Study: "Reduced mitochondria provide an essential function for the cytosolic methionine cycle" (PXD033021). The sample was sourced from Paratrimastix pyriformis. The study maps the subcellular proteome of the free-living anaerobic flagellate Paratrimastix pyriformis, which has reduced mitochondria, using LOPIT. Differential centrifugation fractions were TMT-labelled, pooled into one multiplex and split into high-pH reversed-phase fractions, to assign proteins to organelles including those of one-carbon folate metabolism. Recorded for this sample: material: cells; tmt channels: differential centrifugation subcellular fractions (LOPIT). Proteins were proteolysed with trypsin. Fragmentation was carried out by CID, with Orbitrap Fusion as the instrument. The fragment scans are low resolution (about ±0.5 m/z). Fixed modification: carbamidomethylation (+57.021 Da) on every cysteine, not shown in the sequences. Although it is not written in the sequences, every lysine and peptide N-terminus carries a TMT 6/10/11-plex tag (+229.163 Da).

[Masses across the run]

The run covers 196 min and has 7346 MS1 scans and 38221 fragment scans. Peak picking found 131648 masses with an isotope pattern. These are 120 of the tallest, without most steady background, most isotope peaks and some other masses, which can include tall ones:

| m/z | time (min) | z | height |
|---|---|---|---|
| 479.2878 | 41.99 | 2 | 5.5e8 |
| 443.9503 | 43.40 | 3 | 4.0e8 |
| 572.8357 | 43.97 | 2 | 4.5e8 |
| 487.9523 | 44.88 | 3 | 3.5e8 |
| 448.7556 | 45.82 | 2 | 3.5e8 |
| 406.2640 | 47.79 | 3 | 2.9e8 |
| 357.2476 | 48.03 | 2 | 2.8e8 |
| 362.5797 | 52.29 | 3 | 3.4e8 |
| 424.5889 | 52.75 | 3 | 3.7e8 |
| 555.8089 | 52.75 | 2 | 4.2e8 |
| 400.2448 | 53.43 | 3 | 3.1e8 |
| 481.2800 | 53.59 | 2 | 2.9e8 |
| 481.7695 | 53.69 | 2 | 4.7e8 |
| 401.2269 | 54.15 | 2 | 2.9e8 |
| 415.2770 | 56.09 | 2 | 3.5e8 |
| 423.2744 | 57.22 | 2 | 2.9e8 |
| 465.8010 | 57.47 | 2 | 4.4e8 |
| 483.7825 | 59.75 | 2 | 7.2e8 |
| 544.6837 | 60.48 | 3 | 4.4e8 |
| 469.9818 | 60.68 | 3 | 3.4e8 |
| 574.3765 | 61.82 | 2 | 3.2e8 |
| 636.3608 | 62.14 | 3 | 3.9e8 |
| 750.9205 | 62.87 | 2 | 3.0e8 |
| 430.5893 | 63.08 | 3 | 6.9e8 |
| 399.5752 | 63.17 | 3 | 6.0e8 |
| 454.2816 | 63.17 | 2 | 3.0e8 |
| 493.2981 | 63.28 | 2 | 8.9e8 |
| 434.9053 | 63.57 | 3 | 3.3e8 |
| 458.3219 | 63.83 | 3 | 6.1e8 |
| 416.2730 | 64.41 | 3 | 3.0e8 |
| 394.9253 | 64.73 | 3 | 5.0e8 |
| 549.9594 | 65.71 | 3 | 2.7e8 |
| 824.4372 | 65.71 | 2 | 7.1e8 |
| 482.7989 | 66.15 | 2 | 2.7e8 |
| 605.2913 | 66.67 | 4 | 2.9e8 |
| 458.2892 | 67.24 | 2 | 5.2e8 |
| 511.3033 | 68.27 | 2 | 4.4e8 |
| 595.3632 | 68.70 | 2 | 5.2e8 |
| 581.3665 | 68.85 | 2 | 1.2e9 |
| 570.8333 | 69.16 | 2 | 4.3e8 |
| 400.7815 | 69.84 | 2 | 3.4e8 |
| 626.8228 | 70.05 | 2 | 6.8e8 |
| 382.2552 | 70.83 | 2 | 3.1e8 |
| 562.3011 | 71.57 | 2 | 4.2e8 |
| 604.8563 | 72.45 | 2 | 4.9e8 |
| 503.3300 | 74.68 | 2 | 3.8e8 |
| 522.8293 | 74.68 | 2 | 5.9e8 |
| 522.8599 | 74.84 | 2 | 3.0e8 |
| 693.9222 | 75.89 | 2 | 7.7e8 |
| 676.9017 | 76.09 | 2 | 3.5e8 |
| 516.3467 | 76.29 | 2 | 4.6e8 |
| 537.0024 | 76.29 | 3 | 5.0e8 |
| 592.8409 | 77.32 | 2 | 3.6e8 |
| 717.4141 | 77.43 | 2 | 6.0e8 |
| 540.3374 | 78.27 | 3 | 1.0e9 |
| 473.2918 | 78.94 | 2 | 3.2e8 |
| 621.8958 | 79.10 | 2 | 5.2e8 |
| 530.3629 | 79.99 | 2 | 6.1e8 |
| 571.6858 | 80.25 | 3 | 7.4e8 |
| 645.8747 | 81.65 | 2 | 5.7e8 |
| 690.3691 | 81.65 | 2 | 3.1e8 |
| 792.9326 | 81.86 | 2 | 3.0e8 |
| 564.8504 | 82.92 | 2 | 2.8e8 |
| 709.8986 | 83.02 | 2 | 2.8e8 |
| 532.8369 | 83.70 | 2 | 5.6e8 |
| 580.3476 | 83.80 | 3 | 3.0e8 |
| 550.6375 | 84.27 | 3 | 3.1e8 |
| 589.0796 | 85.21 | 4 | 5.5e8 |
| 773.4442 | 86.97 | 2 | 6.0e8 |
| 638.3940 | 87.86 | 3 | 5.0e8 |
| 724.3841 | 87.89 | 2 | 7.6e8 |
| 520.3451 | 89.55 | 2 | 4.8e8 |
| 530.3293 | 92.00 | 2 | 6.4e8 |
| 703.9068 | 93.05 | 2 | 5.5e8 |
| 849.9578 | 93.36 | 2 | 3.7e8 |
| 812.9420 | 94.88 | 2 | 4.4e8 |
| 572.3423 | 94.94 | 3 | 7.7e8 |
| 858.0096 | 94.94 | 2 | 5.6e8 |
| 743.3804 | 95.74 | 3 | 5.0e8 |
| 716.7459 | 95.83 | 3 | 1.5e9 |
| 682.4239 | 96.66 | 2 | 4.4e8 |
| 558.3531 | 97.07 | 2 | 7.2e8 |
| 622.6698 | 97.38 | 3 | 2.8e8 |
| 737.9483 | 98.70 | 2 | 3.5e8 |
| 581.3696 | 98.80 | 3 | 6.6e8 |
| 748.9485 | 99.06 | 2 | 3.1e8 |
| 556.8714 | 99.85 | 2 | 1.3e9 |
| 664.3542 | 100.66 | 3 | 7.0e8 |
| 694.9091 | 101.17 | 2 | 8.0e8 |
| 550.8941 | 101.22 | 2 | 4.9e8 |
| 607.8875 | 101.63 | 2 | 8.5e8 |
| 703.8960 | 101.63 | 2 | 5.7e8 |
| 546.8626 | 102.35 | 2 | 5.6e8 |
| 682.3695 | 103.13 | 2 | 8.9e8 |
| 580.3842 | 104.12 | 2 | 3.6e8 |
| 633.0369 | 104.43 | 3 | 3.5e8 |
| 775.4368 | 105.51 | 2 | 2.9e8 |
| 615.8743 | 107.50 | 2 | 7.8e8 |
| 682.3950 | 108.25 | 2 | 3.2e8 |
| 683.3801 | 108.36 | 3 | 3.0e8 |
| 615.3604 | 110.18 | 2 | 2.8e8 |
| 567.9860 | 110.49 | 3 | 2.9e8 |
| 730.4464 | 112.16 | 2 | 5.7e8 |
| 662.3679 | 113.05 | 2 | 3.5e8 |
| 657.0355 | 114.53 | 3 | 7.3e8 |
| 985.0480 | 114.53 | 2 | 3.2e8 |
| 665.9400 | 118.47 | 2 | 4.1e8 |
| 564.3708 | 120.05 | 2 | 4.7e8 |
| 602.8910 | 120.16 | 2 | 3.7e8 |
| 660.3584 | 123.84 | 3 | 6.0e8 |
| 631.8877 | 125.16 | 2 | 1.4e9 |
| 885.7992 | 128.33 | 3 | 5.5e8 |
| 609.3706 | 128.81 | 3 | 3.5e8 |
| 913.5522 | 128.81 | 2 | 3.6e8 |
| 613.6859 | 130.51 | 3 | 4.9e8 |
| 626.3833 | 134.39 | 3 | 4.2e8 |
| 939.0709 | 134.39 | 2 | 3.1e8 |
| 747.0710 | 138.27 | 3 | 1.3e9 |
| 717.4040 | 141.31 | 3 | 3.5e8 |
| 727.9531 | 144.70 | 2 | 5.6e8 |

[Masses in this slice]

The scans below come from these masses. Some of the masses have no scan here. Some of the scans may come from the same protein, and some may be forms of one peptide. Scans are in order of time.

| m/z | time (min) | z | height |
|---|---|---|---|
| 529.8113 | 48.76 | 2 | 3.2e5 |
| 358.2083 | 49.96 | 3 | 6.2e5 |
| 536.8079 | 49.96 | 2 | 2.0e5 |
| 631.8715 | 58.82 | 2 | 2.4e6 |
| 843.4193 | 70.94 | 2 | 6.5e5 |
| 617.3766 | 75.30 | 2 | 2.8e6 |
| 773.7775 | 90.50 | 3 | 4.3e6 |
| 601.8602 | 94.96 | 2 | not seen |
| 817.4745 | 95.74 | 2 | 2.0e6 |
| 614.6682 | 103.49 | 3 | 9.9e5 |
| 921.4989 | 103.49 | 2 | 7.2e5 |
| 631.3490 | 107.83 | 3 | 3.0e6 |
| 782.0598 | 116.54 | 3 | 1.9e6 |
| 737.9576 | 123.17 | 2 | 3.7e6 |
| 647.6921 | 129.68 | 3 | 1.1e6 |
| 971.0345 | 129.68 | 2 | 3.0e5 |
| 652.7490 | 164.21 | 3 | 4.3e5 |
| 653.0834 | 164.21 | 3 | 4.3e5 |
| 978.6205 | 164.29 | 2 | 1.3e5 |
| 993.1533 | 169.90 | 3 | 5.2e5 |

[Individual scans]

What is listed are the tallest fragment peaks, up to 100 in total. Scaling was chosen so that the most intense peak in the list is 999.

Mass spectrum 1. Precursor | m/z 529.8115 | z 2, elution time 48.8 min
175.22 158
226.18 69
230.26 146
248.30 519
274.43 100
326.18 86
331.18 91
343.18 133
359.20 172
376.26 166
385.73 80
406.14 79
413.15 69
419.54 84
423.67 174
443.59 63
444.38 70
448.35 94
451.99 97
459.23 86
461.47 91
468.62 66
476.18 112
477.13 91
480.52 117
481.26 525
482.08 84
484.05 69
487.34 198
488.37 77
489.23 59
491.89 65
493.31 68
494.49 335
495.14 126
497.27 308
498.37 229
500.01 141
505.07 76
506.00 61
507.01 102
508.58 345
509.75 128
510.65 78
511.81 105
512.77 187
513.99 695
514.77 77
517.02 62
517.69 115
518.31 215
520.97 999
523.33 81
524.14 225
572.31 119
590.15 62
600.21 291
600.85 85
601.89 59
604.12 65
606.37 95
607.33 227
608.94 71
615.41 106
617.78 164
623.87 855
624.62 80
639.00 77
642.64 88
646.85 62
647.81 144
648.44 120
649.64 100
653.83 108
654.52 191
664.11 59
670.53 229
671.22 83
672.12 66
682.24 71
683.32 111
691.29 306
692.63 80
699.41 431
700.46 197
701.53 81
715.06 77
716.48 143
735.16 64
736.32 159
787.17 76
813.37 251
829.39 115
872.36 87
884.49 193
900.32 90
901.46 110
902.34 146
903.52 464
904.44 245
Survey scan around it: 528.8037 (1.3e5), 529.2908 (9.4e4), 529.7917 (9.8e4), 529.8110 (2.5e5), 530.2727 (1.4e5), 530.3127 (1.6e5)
Shortlist: {"EQLVNAR": "confident"}
Protein: PH domain-containing protein (PAPYR_7521, A0ABQ8UCY3)
Fragment matches:
175.22	y1
230.26	y4++
331.18	a1
343.18	y3-NH3
359.20	b1
459.23	y4 or a2
487.34	b2
488.37	b2 isotope
520.97	parent-H2O++
572.31	y5 or a3
600.21	b3
699.41	b4
813.37	b5
884.49	b6

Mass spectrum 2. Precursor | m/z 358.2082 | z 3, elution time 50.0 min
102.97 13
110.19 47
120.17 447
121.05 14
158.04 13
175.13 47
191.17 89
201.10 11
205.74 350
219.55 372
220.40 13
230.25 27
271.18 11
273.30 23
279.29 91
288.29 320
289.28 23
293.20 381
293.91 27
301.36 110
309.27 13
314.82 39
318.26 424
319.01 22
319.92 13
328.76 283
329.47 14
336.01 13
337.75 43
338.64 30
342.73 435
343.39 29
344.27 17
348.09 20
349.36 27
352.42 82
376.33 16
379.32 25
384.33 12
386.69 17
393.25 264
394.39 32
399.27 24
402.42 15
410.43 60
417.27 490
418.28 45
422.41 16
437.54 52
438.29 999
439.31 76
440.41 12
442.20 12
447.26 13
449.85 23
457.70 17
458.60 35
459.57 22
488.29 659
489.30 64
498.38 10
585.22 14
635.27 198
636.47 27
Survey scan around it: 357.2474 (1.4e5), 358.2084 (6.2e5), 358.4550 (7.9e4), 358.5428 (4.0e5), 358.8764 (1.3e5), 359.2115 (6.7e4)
Shortlist: {"AHFAELR": "confident"}
Protein: PH domain-containing protein (PAPYR_4123, A0ABQ8UKJ0)
Fragment matches:
110.19	Imm-H
120.17	Imm-F
175.13	y1
273.30	a1
288.29	y2
293.20	b3++
301.36	b1
318.26	y5++
328.76	b4++
352.42	parent-H2O+++
393.25	b5++
399.27	y3-H2O
417.27	y3
418.28	y3 isotope
438.29	b2
439.31	b2 isotope
449.85	b6++
488.29	y4
489.30	y4 isotope
635.27	y5
636.47	y5 isotope

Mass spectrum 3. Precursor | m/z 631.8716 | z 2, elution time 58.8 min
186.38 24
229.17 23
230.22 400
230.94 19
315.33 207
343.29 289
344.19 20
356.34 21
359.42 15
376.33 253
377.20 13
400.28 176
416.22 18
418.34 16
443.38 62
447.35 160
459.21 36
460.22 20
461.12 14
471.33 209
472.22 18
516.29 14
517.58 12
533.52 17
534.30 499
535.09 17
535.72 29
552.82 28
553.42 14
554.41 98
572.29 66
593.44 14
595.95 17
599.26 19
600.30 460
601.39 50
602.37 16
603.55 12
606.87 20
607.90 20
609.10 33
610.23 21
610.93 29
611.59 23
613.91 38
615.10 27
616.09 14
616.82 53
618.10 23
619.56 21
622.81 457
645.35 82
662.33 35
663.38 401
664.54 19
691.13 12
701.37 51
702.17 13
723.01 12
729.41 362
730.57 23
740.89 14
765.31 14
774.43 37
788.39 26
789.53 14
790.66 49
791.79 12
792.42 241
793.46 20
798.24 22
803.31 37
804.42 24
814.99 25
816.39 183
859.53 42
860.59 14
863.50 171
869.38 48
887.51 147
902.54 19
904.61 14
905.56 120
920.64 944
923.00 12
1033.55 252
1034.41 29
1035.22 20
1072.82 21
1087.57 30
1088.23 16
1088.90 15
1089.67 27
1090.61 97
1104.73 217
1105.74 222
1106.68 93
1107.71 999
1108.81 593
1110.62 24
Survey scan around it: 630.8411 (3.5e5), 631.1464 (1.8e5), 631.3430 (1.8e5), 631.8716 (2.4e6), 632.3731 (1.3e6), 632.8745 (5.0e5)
Shortlist: {"LGAEESAK": "confident"}
Protein: DNA-directed RNA polymerases I and III subunit RPAC1 (PAPYR_4274, A0ABQ8UMP2)
Fragment matches:
315.33	a1
343.29	b1
376.33	y1
377.20	y1 isotope
400.28	b2
443.38	a3
447.35	y2
471.33	b3
472.22	b3 isotope
534.30	y3
600.30	b4
601.39	b4 isotope
622.81	parent-H2O++
645.35	y4-H2O
663.38	y4
664.54	y4 isotope
701.37	a5
729.41	b5
730.57	b5 isotope
774.43	y5-H2O
792.42	y5
793.46	y5 isotope
816.39	b6
859.53	a7
863.50	y6
869.38	b7-H2O
887.51	b7
920.64	y7

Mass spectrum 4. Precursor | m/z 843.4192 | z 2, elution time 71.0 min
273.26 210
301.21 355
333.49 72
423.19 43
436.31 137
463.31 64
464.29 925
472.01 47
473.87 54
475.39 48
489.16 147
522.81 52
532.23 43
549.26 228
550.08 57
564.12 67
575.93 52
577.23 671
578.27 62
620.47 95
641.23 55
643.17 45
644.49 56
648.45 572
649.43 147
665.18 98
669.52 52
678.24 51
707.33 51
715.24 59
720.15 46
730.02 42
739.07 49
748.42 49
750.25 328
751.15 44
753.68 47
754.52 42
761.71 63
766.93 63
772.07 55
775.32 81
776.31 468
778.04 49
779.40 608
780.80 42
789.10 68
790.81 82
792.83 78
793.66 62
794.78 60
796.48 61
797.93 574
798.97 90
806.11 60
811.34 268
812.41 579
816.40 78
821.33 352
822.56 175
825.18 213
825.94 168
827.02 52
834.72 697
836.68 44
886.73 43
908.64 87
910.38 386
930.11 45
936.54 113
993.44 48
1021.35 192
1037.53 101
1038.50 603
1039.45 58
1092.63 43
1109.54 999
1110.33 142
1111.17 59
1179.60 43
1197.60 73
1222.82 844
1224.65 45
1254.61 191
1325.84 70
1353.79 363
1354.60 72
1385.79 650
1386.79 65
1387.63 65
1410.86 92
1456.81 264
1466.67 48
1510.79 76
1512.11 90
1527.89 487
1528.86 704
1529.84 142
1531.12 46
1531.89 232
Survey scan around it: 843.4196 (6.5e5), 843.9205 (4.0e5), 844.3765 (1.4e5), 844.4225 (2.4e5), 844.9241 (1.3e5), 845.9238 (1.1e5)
Shortlist: {"AYLAQCTCGVGTR": "confident"}
Protein: Kinesin-like protein (PAPYR_8647, A0ABQ8UA72)
Fragment matches:
273.26	a1
301.21	b1
436.31	a2
464.29	b2
489.16	y5
549.26	a3
577.23	b3
578.27	b3 isotope
620.47	a4
648.45	b4
748.42	a5
750.25	y7
751.15	y7 isotope
776.31	b5
834.72	parent-H2O++
910.38	y8
936.54	b6
1021.35	y9-NH3
1037.53	b7
1038.50	y9
1039.45	y9 isotope
1109.54	y10
1179.60	b8-H2O
1197.60	b8
1222.82	y11
1254.61	b9
1353.79	b10
1354.60	b10 isotope
1385.79	y12
1386.79	y12 isotope
1410.86	b11

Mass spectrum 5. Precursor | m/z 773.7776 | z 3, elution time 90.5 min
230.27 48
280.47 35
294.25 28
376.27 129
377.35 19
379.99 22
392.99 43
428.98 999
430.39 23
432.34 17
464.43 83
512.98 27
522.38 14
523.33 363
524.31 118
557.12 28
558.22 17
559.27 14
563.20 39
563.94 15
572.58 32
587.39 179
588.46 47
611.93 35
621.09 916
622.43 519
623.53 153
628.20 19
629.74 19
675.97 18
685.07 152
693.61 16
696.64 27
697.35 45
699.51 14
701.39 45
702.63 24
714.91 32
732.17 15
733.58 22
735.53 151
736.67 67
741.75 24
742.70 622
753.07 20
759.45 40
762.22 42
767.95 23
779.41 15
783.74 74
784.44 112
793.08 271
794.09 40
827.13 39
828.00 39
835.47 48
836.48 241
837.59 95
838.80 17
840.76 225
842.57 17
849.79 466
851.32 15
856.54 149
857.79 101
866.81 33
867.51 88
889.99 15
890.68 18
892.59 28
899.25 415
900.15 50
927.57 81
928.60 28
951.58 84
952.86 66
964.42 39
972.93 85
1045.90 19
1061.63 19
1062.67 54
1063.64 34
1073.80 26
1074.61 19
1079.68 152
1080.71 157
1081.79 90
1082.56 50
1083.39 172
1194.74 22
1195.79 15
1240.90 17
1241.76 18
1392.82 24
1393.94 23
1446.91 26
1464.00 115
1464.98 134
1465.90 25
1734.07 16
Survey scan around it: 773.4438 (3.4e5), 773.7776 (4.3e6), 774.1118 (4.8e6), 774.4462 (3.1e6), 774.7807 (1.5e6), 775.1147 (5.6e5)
Shortlist: {"KPGDAPTDQDTIVFK": "confident"}
Protein: DNA-directed RNA polymerases I and III subunit RPAC1 (PAPYR_4274, A0ABQ8UMP2)
Fragment matches:
294.25	b1++
376.27	y1
377.35	y1 isotope
428.98	b4++
464.43	b5++
512.98	b6++
523.33	y2
524.31	y2 isotope
587.39	b1
588.46	b1 isotope
611.93	b8-H2O++
621.09	b8++
622.43	y3
623.53	y3 isotope
685.07	b9++
697.35	y10++
733.58	b10-H2O++
735.53	y4
736.67	y4 isotope
742.70	b10++
793.08	b11++
836.48	y5
837.59	y5 isotope
840.76	b12-H2O++ or b12-NH3++
849.79	b12++
856.54	b4
899.25	b13++
927.57	b5
928.60	b5 isotope
951.58	y6
972.93	b14++
1079.68	y7
1194.74	y8
1195.79	y8 isotope
1392.82	y10
1393.94	y10 isotope
1464.00	y11

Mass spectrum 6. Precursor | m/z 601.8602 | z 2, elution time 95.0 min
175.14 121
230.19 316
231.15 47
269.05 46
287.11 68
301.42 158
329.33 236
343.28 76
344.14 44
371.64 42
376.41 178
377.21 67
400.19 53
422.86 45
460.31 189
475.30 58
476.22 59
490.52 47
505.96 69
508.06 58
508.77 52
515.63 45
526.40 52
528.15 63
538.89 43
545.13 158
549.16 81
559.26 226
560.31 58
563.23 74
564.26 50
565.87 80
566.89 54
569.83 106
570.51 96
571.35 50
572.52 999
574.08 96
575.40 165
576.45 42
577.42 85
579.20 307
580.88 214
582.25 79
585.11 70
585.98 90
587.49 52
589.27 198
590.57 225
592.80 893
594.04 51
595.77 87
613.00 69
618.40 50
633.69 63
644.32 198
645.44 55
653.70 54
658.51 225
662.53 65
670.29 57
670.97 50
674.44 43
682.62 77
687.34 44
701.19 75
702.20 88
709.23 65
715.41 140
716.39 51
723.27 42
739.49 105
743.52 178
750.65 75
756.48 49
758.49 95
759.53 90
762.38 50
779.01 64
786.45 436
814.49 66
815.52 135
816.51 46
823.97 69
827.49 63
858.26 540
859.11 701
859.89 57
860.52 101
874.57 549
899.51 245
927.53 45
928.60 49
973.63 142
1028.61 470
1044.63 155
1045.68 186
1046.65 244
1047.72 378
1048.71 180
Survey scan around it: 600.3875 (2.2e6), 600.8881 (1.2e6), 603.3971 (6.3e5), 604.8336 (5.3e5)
Shortlist: {"VMVVGALER": "confident"}
Protein: FAD-dependent oxidoreductase (PAPYR_9498, A0ABQ8UCC9)
Fragment matches:
175.14	y1
287.11	y2-NH3
301.42	a1
329.33	b1
460.31	b2
545.13	y5
559.26	b3
560.31	b3 isotope
592.80	parent-H2O++
644.32	y6
645.44	y6 isotope
658.51	b4
715.41	b5
716.39	b5 isotope
743.52	y7
786.45	b6
874.57	y8
899.51	b7
1028.61	b8

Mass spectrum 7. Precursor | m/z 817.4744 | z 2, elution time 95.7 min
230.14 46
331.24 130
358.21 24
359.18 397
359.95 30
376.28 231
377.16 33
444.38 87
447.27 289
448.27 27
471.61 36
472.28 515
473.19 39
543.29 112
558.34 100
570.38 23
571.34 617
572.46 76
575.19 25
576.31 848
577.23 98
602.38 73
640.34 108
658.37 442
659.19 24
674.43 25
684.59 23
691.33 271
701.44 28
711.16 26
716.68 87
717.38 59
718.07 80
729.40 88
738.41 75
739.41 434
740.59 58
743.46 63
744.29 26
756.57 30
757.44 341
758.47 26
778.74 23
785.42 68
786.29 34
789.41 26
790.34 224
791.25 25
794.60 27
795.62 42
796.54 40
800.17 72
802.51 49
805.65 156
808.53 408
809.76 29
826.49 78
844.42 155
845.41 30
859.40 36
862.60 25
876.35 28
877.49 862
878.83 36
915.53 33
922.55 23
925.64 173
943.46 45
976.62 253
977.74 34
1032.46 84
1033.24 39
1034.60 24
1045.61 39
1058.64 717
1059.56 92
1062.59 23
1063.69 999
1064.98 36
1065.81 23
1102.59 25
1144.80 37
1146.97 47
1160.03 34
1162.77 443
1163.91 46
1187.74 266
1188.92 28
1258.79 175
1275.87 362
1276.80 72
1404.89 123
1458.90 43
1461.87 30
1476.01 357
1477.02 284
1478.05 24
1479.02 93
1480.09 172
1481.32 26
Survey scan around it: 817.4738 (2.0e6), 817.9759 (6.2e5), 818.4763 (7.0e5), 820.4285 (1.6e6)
Shortlist: {"ELVSVSVDEAK": "confident"}
Protein: Uncharacterized protein (PAPYR_652, A0ABQ8UVQ0)
Fragment matches:
331.24	a1
358.21	y1-H2O
359.18	b1
376.28	y1
377.16	y1 isotope
444.38	a2
447.27	y2
448.27	y2 isotope
472.28	b2
473.19	b2 isotope
543.29	a3
558.34	y3-H2O
571.34	b3
572.46	b3 isotope
576.31	y3
577.23	y3 isotope
640.34	b4-H2O
658.37	b4
659.19	b4 isotope
674.43	y4-NH3
691.33	y4
739.41	b5-H2O
740.59	b5-H2O isotope
757.44	b5
758.47	b5 isotope
790.34	y5
791.25	y5 isotope
808.53	parent-H2O++
826.49	b6-H2O
844.42	b6
845.41	b6 isotope
859.40	y6-H2O
877.49	y6
915.53	a7
925.64	b7-H2O
976.62	y7
977.74	y7 isotope
1045.61	y8-H2O
1058.64	b8
1059.56	b8 isotope
1063.69	y8
1162.77	y9
1163.91	y9 isotope
1187.74	b9
1188.92	b9 isotope
1258.79	b10 or y10-NH3
1275.87	y10
1276.80	y10 isotope

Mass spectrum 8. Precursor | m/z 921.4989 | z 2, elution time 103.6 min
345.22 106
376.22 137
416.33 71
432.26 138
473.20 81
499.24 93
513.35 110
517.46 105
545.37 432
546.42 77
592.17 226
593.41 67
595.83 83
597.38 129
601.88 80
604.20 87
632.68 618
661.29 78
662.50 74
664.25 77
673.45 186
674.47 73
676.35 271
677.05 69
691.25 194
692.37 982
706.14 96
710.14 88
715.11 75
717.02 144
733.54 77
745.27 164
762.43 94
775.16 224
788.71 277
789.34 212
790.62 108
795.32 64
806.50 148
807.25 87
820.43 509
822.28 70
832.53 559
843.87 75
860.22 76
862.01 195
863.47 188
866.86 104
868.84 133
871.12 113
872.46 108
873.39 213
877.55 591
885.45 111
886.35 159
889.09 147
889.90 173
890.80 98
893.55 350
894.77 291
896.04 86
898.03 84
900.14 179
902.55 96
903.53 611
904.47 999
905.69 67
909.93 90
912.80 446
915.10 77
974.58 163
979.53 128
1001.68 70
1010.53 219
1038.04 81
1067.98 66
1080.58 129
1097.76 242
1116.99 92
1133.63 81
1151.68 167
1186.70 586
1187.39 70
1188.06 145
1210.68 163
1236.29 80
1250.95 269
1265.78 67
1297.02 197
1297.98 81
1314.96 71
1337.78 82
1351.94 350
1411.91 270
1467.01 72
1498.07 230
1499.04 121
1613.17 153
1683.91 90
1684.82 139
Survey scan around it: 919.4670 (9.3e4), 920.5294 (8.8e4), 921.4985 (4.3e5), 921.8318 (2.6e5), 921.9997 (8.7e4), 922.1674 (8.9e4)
Shortlist: {"DGTELSFTAVSEK": "confident"}
Protein: Kinesin-like protein (PAPYR_8647, A0ABQ8UA72)
Fragment matches:
345.22	b1
376.22	y1
632.68	b4
762.43	y5
832.53	b6
863.47	y6
912.80	parent-H2O++
979.53	b7
1010.53	y7
1080.58	b8
1097.76	y8
1133.63	b9-H2O
1151.68	b9
1210.68	y9
1250.95	b10
1337.78	b11
1467.01	b12
1498.07	y12
1499.04	y12 isotope

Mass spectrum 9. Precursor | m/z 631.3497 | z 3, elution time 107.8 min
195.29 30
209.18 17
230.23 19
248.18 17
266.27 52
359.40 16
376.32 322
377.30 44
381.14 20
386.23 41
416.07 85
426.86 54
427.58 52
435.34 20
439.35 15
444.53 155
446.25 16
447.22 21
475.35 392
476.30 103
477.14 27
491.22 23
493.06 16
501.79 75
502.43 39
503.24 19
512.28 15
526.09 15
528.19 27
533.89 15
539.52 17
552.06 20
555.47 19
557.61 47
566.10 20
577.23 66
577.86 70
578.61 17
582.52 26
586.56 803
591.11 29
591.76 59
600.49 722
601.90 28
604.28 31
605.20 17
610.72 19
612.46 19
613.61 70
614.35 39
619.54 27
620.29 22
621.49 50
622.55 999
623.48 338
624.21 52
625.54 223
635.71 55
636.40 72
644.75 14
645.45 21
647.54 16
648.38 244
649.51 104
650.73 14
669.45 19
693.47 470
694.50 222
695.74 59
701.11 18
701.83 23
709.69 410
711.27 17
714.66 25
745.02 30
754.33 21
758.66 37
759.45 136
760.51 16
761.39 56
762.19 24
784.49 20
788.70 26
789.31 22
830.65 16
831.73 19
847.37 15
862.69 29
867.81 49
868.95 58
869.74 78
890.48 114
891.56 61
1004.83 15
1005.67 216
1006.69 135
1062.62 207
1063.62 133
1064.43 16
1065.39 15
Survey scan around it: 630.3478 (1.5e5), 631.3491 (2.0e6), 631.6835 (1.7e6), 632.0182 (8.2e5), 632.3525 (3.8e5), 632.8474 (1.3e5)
Shortlist: {"GVFDIEDGHAFVK": "confident"}
Protein: DNA-directed RNA polymerases I and III subunit RPAC1 (PAPYR_4274, A0ABQ8UMP2)
Fragment matches:
376.32	y1
377.30	y1 isotope
386.23	b2
444.53	y6++
475.35	y2
476.30	y2 isotope
501.79	y7++
600.49	b9++
622.55	y3
623.48	y3 isotope
625.54	parent-H2O+++
648.38	b4
649.51	b4 isotope
693.47	y4
694.50	y4 isotope
709.69	b11++
761.39	b5
890.48	b6
891.56	b6 isotope
1005.67	b7
1006.69	b7 isotope
1062.62	b8
1063.62	b8 isotope

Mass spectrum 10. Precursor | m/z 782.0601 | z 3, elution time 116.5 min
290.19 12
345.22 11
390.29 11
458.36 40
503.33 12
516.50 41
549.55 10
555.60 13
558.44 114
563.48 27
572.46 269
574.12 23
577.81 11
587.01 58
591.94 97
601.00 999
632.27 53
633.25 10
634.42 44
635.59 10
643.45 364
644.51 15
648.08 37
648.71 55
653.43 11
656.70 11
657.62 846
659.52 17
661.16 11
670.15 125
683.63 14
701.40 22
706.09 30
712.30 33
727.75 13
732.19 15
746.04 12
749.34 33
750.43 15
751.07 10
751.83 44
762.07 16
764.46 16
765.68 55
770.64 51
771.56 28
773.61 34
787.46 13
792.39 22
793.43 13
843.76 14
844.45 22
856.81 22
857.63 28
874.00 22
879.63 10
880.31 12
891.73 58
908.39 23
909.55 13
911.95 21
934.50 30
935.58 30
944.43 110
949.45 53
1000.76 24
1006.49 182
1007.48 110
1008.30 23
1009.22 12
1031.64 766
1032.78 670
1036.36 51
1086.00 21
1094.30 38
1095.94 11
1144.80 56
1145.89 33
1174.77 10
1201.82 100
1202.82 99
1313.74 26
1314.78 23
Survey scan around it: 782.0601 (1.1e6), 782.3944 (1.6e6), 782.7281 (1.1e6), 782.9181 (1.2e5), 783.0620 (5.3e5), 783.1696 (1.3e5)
Shortlist: {"CLECVDHGLPFEAEIAVR": "confident"}
Protein: Uncharacterized protein (PAPYR_652, A0ABQ8UVQ0)
Fragment matches:
458.36	y4
516.50	y9++
572.46	b7++
591.94	b8-H2O++
601.00	b8++
632.27	b3
633.25	b3 isotope
657.62	b9++
670.15	y12++
706.09	b10++
792.39	b4
793.43	b4 isotope
934.50	y8
944.43	b14++
1000.76	b15++
1006.49	b6
1007.48	b6 isotope
1031.64	y9
1036.36	b16++
1144.80	y10
1145.89	y10 isotope
1201.82	y11
1313.74	b9
1314.78	b9 isotope

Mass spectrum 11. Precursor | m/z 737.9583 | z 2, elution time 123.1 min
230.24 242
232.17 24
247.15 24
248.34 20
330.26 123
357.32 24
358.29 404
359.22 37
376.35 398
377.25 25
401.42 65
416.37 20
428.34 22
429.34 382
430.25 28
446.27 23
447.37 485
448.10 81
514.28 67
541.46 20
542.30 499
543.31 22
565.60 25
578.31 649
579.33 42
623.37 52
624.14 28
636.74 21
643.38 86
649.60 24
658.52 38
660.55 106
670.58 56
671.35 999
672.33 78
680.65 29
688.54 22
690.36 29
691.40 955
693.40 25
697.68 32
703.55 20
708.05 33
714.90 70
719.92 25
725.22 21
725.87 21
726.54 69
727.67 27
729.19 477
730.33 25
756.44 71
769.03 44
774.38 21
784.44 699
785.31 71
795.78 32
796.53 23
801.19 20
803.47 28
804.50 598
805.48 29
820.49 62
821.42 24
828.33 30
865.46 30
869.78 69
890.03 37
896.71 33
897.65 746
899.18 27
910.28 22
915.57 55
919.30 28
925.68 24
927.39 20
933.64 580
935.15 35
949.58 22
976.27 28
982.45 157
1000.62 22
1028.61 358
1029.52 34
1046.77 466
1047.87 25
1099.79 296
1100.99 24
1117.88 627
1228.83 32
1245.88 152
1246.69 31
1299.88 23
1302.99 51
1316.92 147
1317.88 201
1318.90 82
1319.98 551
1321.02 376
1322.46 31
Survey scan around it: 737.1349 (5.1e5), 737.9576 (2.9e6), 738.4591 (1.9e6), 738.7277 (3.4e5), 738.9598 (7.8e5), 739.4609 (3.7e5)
Shortlist: {"QALEILMAK": "confident"}
Protein: DNA-directed RNA polymerases I and III subunit RPAC1 (PAPYR_4274, A0ABQ8UMP2)
Fragment matches:
330.26	a1
358.29	b1
376.35	y1
377.25	y1 isotope
401.42	a2
429.34	b2
447.37	y2
542.30	b3
543.31	b3 isotope
578.31	y3
579.33	y3 isotope
643.38	a4
671.35	b4
672.33	b4 isotope
691.40	y4
729.19	parent-H2O++
784.44	b5
785.31	b5 isotope
804.50	y5
805.48	y5 isotope
897.65	b6
915.57	y6-H2O
933.64	y6
1028.61	b7
1029.52	b7 isotope
1046.77	y7
1047.87	y7 isotope
1099.79	b8
1100.99	b8 isotope
1117.88	y8

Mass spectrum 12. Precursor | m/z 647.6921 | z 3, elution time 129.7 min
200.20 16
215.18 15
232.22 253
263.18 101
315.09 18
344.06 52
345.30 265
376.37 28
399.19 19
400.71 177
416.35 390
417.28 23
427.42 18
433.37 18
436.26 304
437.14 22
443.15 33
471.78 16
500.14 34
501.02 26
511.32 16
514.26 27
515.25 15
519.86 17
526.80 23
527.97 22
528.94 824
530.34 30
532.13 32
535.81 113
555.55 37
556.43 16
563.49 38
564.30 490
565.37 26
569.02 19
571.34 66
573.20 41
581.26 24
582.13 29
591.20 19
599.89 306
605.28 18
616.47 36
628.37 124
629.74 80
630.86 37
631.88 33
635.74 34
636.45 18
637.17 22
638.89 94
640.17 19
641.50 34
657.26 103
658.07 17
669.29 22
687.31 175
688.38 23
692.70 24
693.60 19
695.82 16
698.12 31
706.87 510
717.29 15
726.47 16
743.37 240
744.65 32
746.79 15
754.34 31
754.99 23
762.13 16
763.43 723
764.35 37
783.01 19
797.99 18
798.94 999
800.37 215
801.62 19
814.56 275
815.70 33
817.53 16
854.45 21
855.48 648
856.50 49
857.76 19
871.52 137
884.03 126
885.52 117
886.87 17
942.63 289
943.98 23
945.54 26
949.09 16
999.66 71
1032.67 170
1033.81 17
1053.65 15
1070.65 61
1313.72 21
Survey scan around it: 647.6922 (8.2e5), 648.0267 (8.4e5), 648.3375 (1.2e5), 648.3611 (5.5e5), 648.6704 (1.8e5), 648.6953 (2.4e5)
Shortlist: {"VRGEEAQGAADVIALGR": "probable"}
Protein: FAD-dependent oxidoreductase (PAPYR_9498, A0ABQ8UCC9)
Fragment matches:
232.22	y2
345.30	y3
400.71	b5++
416.35	y4
417.28	y4 isotope
436.26	b6++
528.94	b8++
535.81	y11++
564.30	b9++
571.34	y12++
599.89	b10++
628.37	y6
657.26	b11++
706.87	b12++
743.37	y7
763.43	b13++
798.94	b14++
800.37	b5
814.56	y8
815.70	y8 isotope
854.45	b6-NH3
855.48	b15++
871.52	b6
884.03	b16++
885.52	y9
942.63	y10
999.66	b7
1070.65	y11
1313.72	b11

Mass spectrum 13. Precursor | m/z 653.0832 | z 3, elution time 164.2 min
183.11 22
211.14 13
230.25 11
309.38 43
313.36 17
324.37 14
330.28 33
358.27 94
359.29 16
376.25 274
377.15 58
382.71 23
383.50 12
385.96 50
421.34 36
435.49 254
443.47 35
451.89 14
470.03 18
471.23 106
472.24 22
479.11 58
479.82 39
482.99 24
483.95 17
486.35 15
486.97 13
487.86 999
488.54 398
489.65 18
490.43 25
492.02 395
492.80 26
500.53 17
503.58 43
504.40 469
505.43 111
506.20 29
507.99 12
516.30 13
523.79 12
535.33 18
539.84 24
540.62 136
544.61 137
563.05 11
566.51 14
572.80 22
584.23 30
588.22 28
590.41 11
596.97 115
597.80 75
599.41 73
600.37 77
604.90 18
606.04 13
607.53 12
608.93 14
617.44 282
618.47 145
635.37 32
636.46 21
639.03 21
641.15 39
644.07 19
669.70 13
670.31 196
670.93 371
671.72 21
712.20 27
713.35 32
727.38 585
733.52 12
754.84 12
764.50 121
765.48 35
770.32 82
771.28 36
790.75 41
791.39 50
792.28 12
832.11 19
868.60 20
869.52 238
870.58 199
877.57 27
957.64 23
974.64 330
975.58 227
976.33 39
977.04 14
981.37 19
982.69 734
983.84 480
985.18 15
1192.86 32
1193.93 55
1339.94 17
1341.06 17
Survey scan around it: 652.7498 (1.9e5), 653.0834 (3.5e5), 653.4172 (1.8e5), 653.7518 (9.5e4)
Shortlist: {"QLLEGVIPLFIQK isolated at M+1": "confident"}
Protein: PH domain-containing protein (PAPYR_4123, A0ABQ8UKJ0)
Fragment matches:
309.38	y3++
330.28	a1
358.27	b1
359.29	b1 isotope
376.25	y1
377.15	y1 isotope
382.71	y4++
435.49	b6++
471.23	b2
472.24	b2 isotope
482.99	b7-H2O++
487.86	y6++
492.02	b7++
504.40	y2
505.43	y2 isotope
540.62	b8++
544.61	y7++
596.97	b9++
599.41	y3-H2O
600.37	y3-NH3
617.44	y3
618.47	y3 isotope
670.31	b10++
713.35	b4
727.38	b11++
764.50	y4
765.48	y4 isotope
869.52	b6
877.57	y5
957.64	y6-NH3
974.64	y6
975.58	y6 isotope
982.69	b7
983.84	b7 isotope
1192.86	b9

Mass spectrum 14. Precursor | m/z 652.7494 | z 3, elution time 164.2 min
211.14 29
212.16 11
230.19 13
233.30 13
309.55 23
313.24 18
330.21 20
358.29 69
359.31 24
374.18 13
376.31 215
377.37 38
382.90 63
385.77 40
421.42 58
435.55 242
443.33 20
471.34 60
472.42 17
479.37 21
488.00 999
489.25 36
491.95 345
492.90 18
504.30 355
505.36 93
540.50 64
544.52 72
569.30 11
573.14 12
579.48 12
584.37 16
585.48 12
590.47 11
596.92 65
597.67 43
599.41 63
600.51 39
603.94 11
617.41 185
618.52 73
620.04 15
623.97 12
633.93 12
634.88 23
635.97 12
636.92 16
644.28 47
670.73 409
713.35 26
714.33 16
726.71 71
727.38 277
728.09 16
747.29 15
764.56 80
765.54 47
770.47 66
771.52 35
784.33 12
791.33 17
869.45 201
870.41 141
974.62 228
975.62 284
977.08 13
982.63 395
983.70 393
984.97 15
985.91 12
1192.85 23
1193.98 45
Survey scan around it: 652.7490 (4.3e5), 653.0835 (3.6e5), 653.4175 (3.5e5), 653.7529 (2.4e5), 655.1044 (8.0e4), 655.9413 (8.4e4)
Shortlist: {"QLLEGVIPLFIQK": "confident"}
Protein: PH domain-containing protein (PAPYR_4123, A0ABQ8UKJ0)
Fragment matches:
376.31	y1
377.37	y1 isotope
382.90	y4++
435.55	b6++
443.33	a2
471.34	b2
472.42	b2 isotope
488.00	y6++
491.95	b7++
504.30	y2
505.36	y2 isotope
540.50	b8++
544.52	y7++
596.92	b9++
599.41	y3-H2O
617.41	y3
618.52	y3 isotope
670.73	b10++
713.35	b4
714.33	b4 isotope
727.38	b11++
764.56	y4
765.54	y4 isotope
770.47	b5
771.52	b5 isotope
869.45	b6
870.41	b6 isotope
974.62	y6
982.63	b7
1192.85	b9

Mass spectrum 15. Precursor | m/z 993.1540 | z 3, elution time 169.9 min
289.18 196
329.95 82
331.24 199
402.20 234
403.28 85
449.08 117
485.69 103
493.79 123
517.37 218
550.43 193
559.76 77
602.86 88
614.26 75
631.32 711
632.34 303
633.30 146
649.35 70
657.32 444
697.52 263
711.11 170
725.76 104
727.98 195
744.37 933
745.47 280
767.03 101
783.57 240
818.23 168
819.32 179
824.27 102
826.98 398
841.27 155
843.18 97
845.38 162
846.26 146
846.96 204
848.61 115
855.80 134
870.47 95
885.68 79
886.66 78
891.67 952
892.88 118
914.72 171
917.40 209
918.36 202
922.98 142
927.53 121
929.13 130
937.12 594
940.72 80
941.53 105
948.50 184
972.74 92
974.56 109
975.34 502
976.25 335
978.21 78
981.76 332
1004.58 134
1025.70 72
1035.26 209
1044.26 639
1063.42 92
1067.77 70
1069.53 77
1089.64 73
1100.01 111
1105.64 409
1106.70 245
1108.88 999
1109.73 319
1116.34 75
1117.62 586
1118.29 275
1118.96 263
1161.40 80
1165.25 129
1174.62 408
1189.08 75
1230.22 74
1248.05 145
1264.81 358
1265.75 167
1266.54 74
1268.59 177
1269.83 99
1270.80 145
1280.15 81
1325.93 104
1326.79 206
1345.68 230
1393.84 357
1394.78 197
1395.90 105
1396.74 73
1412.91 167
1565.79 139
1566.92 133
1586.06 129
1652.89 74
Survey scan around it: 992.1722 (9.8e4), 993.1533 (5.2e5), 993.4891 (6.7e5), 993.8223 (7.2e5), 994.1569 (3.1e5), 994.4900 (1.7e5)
Shortlist: {"TPDNPYSLFEGDSGYITFLNDLNR": "confident"}
Protein: PH domain-containing protein (PAPYR_4123, A0ABQ8UKJ0)
Fragment matches:
289.18	y2
331.24	b1
402.20	y3
403.28	y3 isotope
517.37	y4
614.26	y5-NH3
631.32	y5
632.34	y5 isotope
657.32	b4
744.37	y6
745.47	y6 isotope
783.57	b12++
826.98	b13++
855.80	b14++
891.67	y7
917.40	b6
937.12	b15++
974.56	y8-H2O
1004.58	b7
1035.26	b17-H2O++
1044.26	b17++
1089.64	a8
1105.64	y9
1106.70	y9 isotope
1108.88	b18-H2O++
1117.62	b8 or b18++
1161.40	y20++
1165.25	b19-H2O++
1264.81	b9
1265.75	b9 isotope
1268.59	y10
1325.93	y11
1393.84	b10
1394.78	b10 isotope
1412.91	y12
1565.79	b12
1566.92	b12 isotope
1652.89	b13

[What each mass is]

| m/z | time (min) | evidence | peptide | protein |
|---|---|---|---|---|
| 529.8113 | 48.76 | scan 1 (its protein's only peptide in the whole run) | EQLVNAR | PH domain-containing protein (A0ABQ8UCY3) (rests on one peptide) |
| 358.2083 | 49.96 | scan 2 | AHFAELR | PH domain-containing protein (A0ABQ8UKJ0) |
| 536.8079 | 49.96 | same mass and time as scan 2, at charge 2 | AHFAELR | PH domain-containing protein (A0ABQ8UKJ0) |
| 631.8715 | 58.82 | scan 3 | LGAEESAK | DNA-directed RNA polymerases I and III subunit RPAC1 (A0ABQ8UMP2) |
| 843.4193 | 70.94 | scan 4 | AYLAQCTCGVGTR | Kinesin-like protein (A0ABQ8UA72) |
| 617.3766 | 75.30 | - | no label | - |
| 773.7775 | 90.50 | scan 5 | KPGDAPTDQDTIVFK | DNA-directed RNA polymerases I and III subunit RPAC1 (A0ABQ8UMP2) |
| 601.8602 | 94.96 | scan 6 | VMVVGALER | FAD-dependent oxidoreductase (A0ABQ8UCC9) |
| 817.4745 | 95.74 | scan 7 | ELVSVSVDEAK | Uncharacterized protein (A0ABQ8UVQ0) |
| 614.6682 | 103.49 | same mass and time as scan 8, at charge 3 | DGTELSFTAVSEK | Kinesin-like protein (A0ABQ8UA72) |
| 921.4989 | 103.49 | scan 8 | DGTELSFTAVSEK | Kinesin-like protein (A0ABQ8UA72) |
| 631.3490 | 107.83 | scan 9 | GVFDIEDGHAFVK | DNA-directed RNA polymerases I and III subunit RPAC1 (A0ABQ8UMP2) |
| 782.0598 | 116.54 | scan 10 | CLECVDHGLPFEAEIAVR | Uncharacterized protein (A0ABQ8UVQ0) |
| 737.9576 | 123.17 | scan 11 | QALEILMAK | DNA-directed RNA polymerases I and III subunit RPAC1 (A0ABQ8UMP2) |
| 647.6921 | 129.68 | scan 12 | VRGEEAQGAADVIALGR | FAD-dependent oxidoreductase (A0ABQ8UCC9) |
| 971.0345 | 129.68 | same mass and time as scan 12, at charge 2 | VRGEEAQGAADVIALGR | FAD-dependent oxidoreductase (A0ABQ8UCC9) |
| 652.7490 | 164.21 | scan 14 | QLLEGVIPLFIQK | PH domain-containing protein (A0ABQ8UKJ0) |
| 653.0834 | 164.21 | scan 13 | QLLEGVIPLFIQK isolated at M+1 | PH domain-containing protein (A0ABQ8UKJ0) |
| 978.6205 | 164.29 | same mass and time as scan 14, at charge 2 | QLLEGVIPLFIQK | PH domain-containing protein (A0ABQ8UKJ0) |
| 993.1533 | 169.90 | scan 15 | TPDNPYSLFEGDSGYITFLNDLNR | PH domain-containing protein (A0ABQ8UKJ0) |

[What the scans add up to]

- Scans 2, 13, 14 and 15: 3 peptides of PH domain-containing protein (PAPYR_4123, A0ABQ8UKJ0). These scans cover residues 739-751 and 2011-2041 of its 2060 residues.
- Scans 3, 5, 9 and 11: 4 peptides of DNA-directed RNA polymerases I and III subunit RPAC1 (PAPYR_4274, A0ABQ8UMP2). These scans cover residues 130-144, 262-274, 294-301 and 333-341 of its 352 residues.
- Scans 4 and 8: 2 peptides of Kinesin-like protein (PAPYR_8647, A0ABQ8UA72). These scans cover residues 68-80 and 395-407 of its 517 residues.
- Scans 6 and 12: 2 peptides of FAD-dependent oxidoreductase (PAPYR_9498, A0ABQ8UCC9). These scans cover residues 267-275 and 313-329 of its 386 residues.
- Scans 7 and 10: 2 peptides of Uncharacterized protein (PAPYR_652, A0ABQ8UVQ0). These scans cover residues 55-65 and 206-223 of its 482 residues.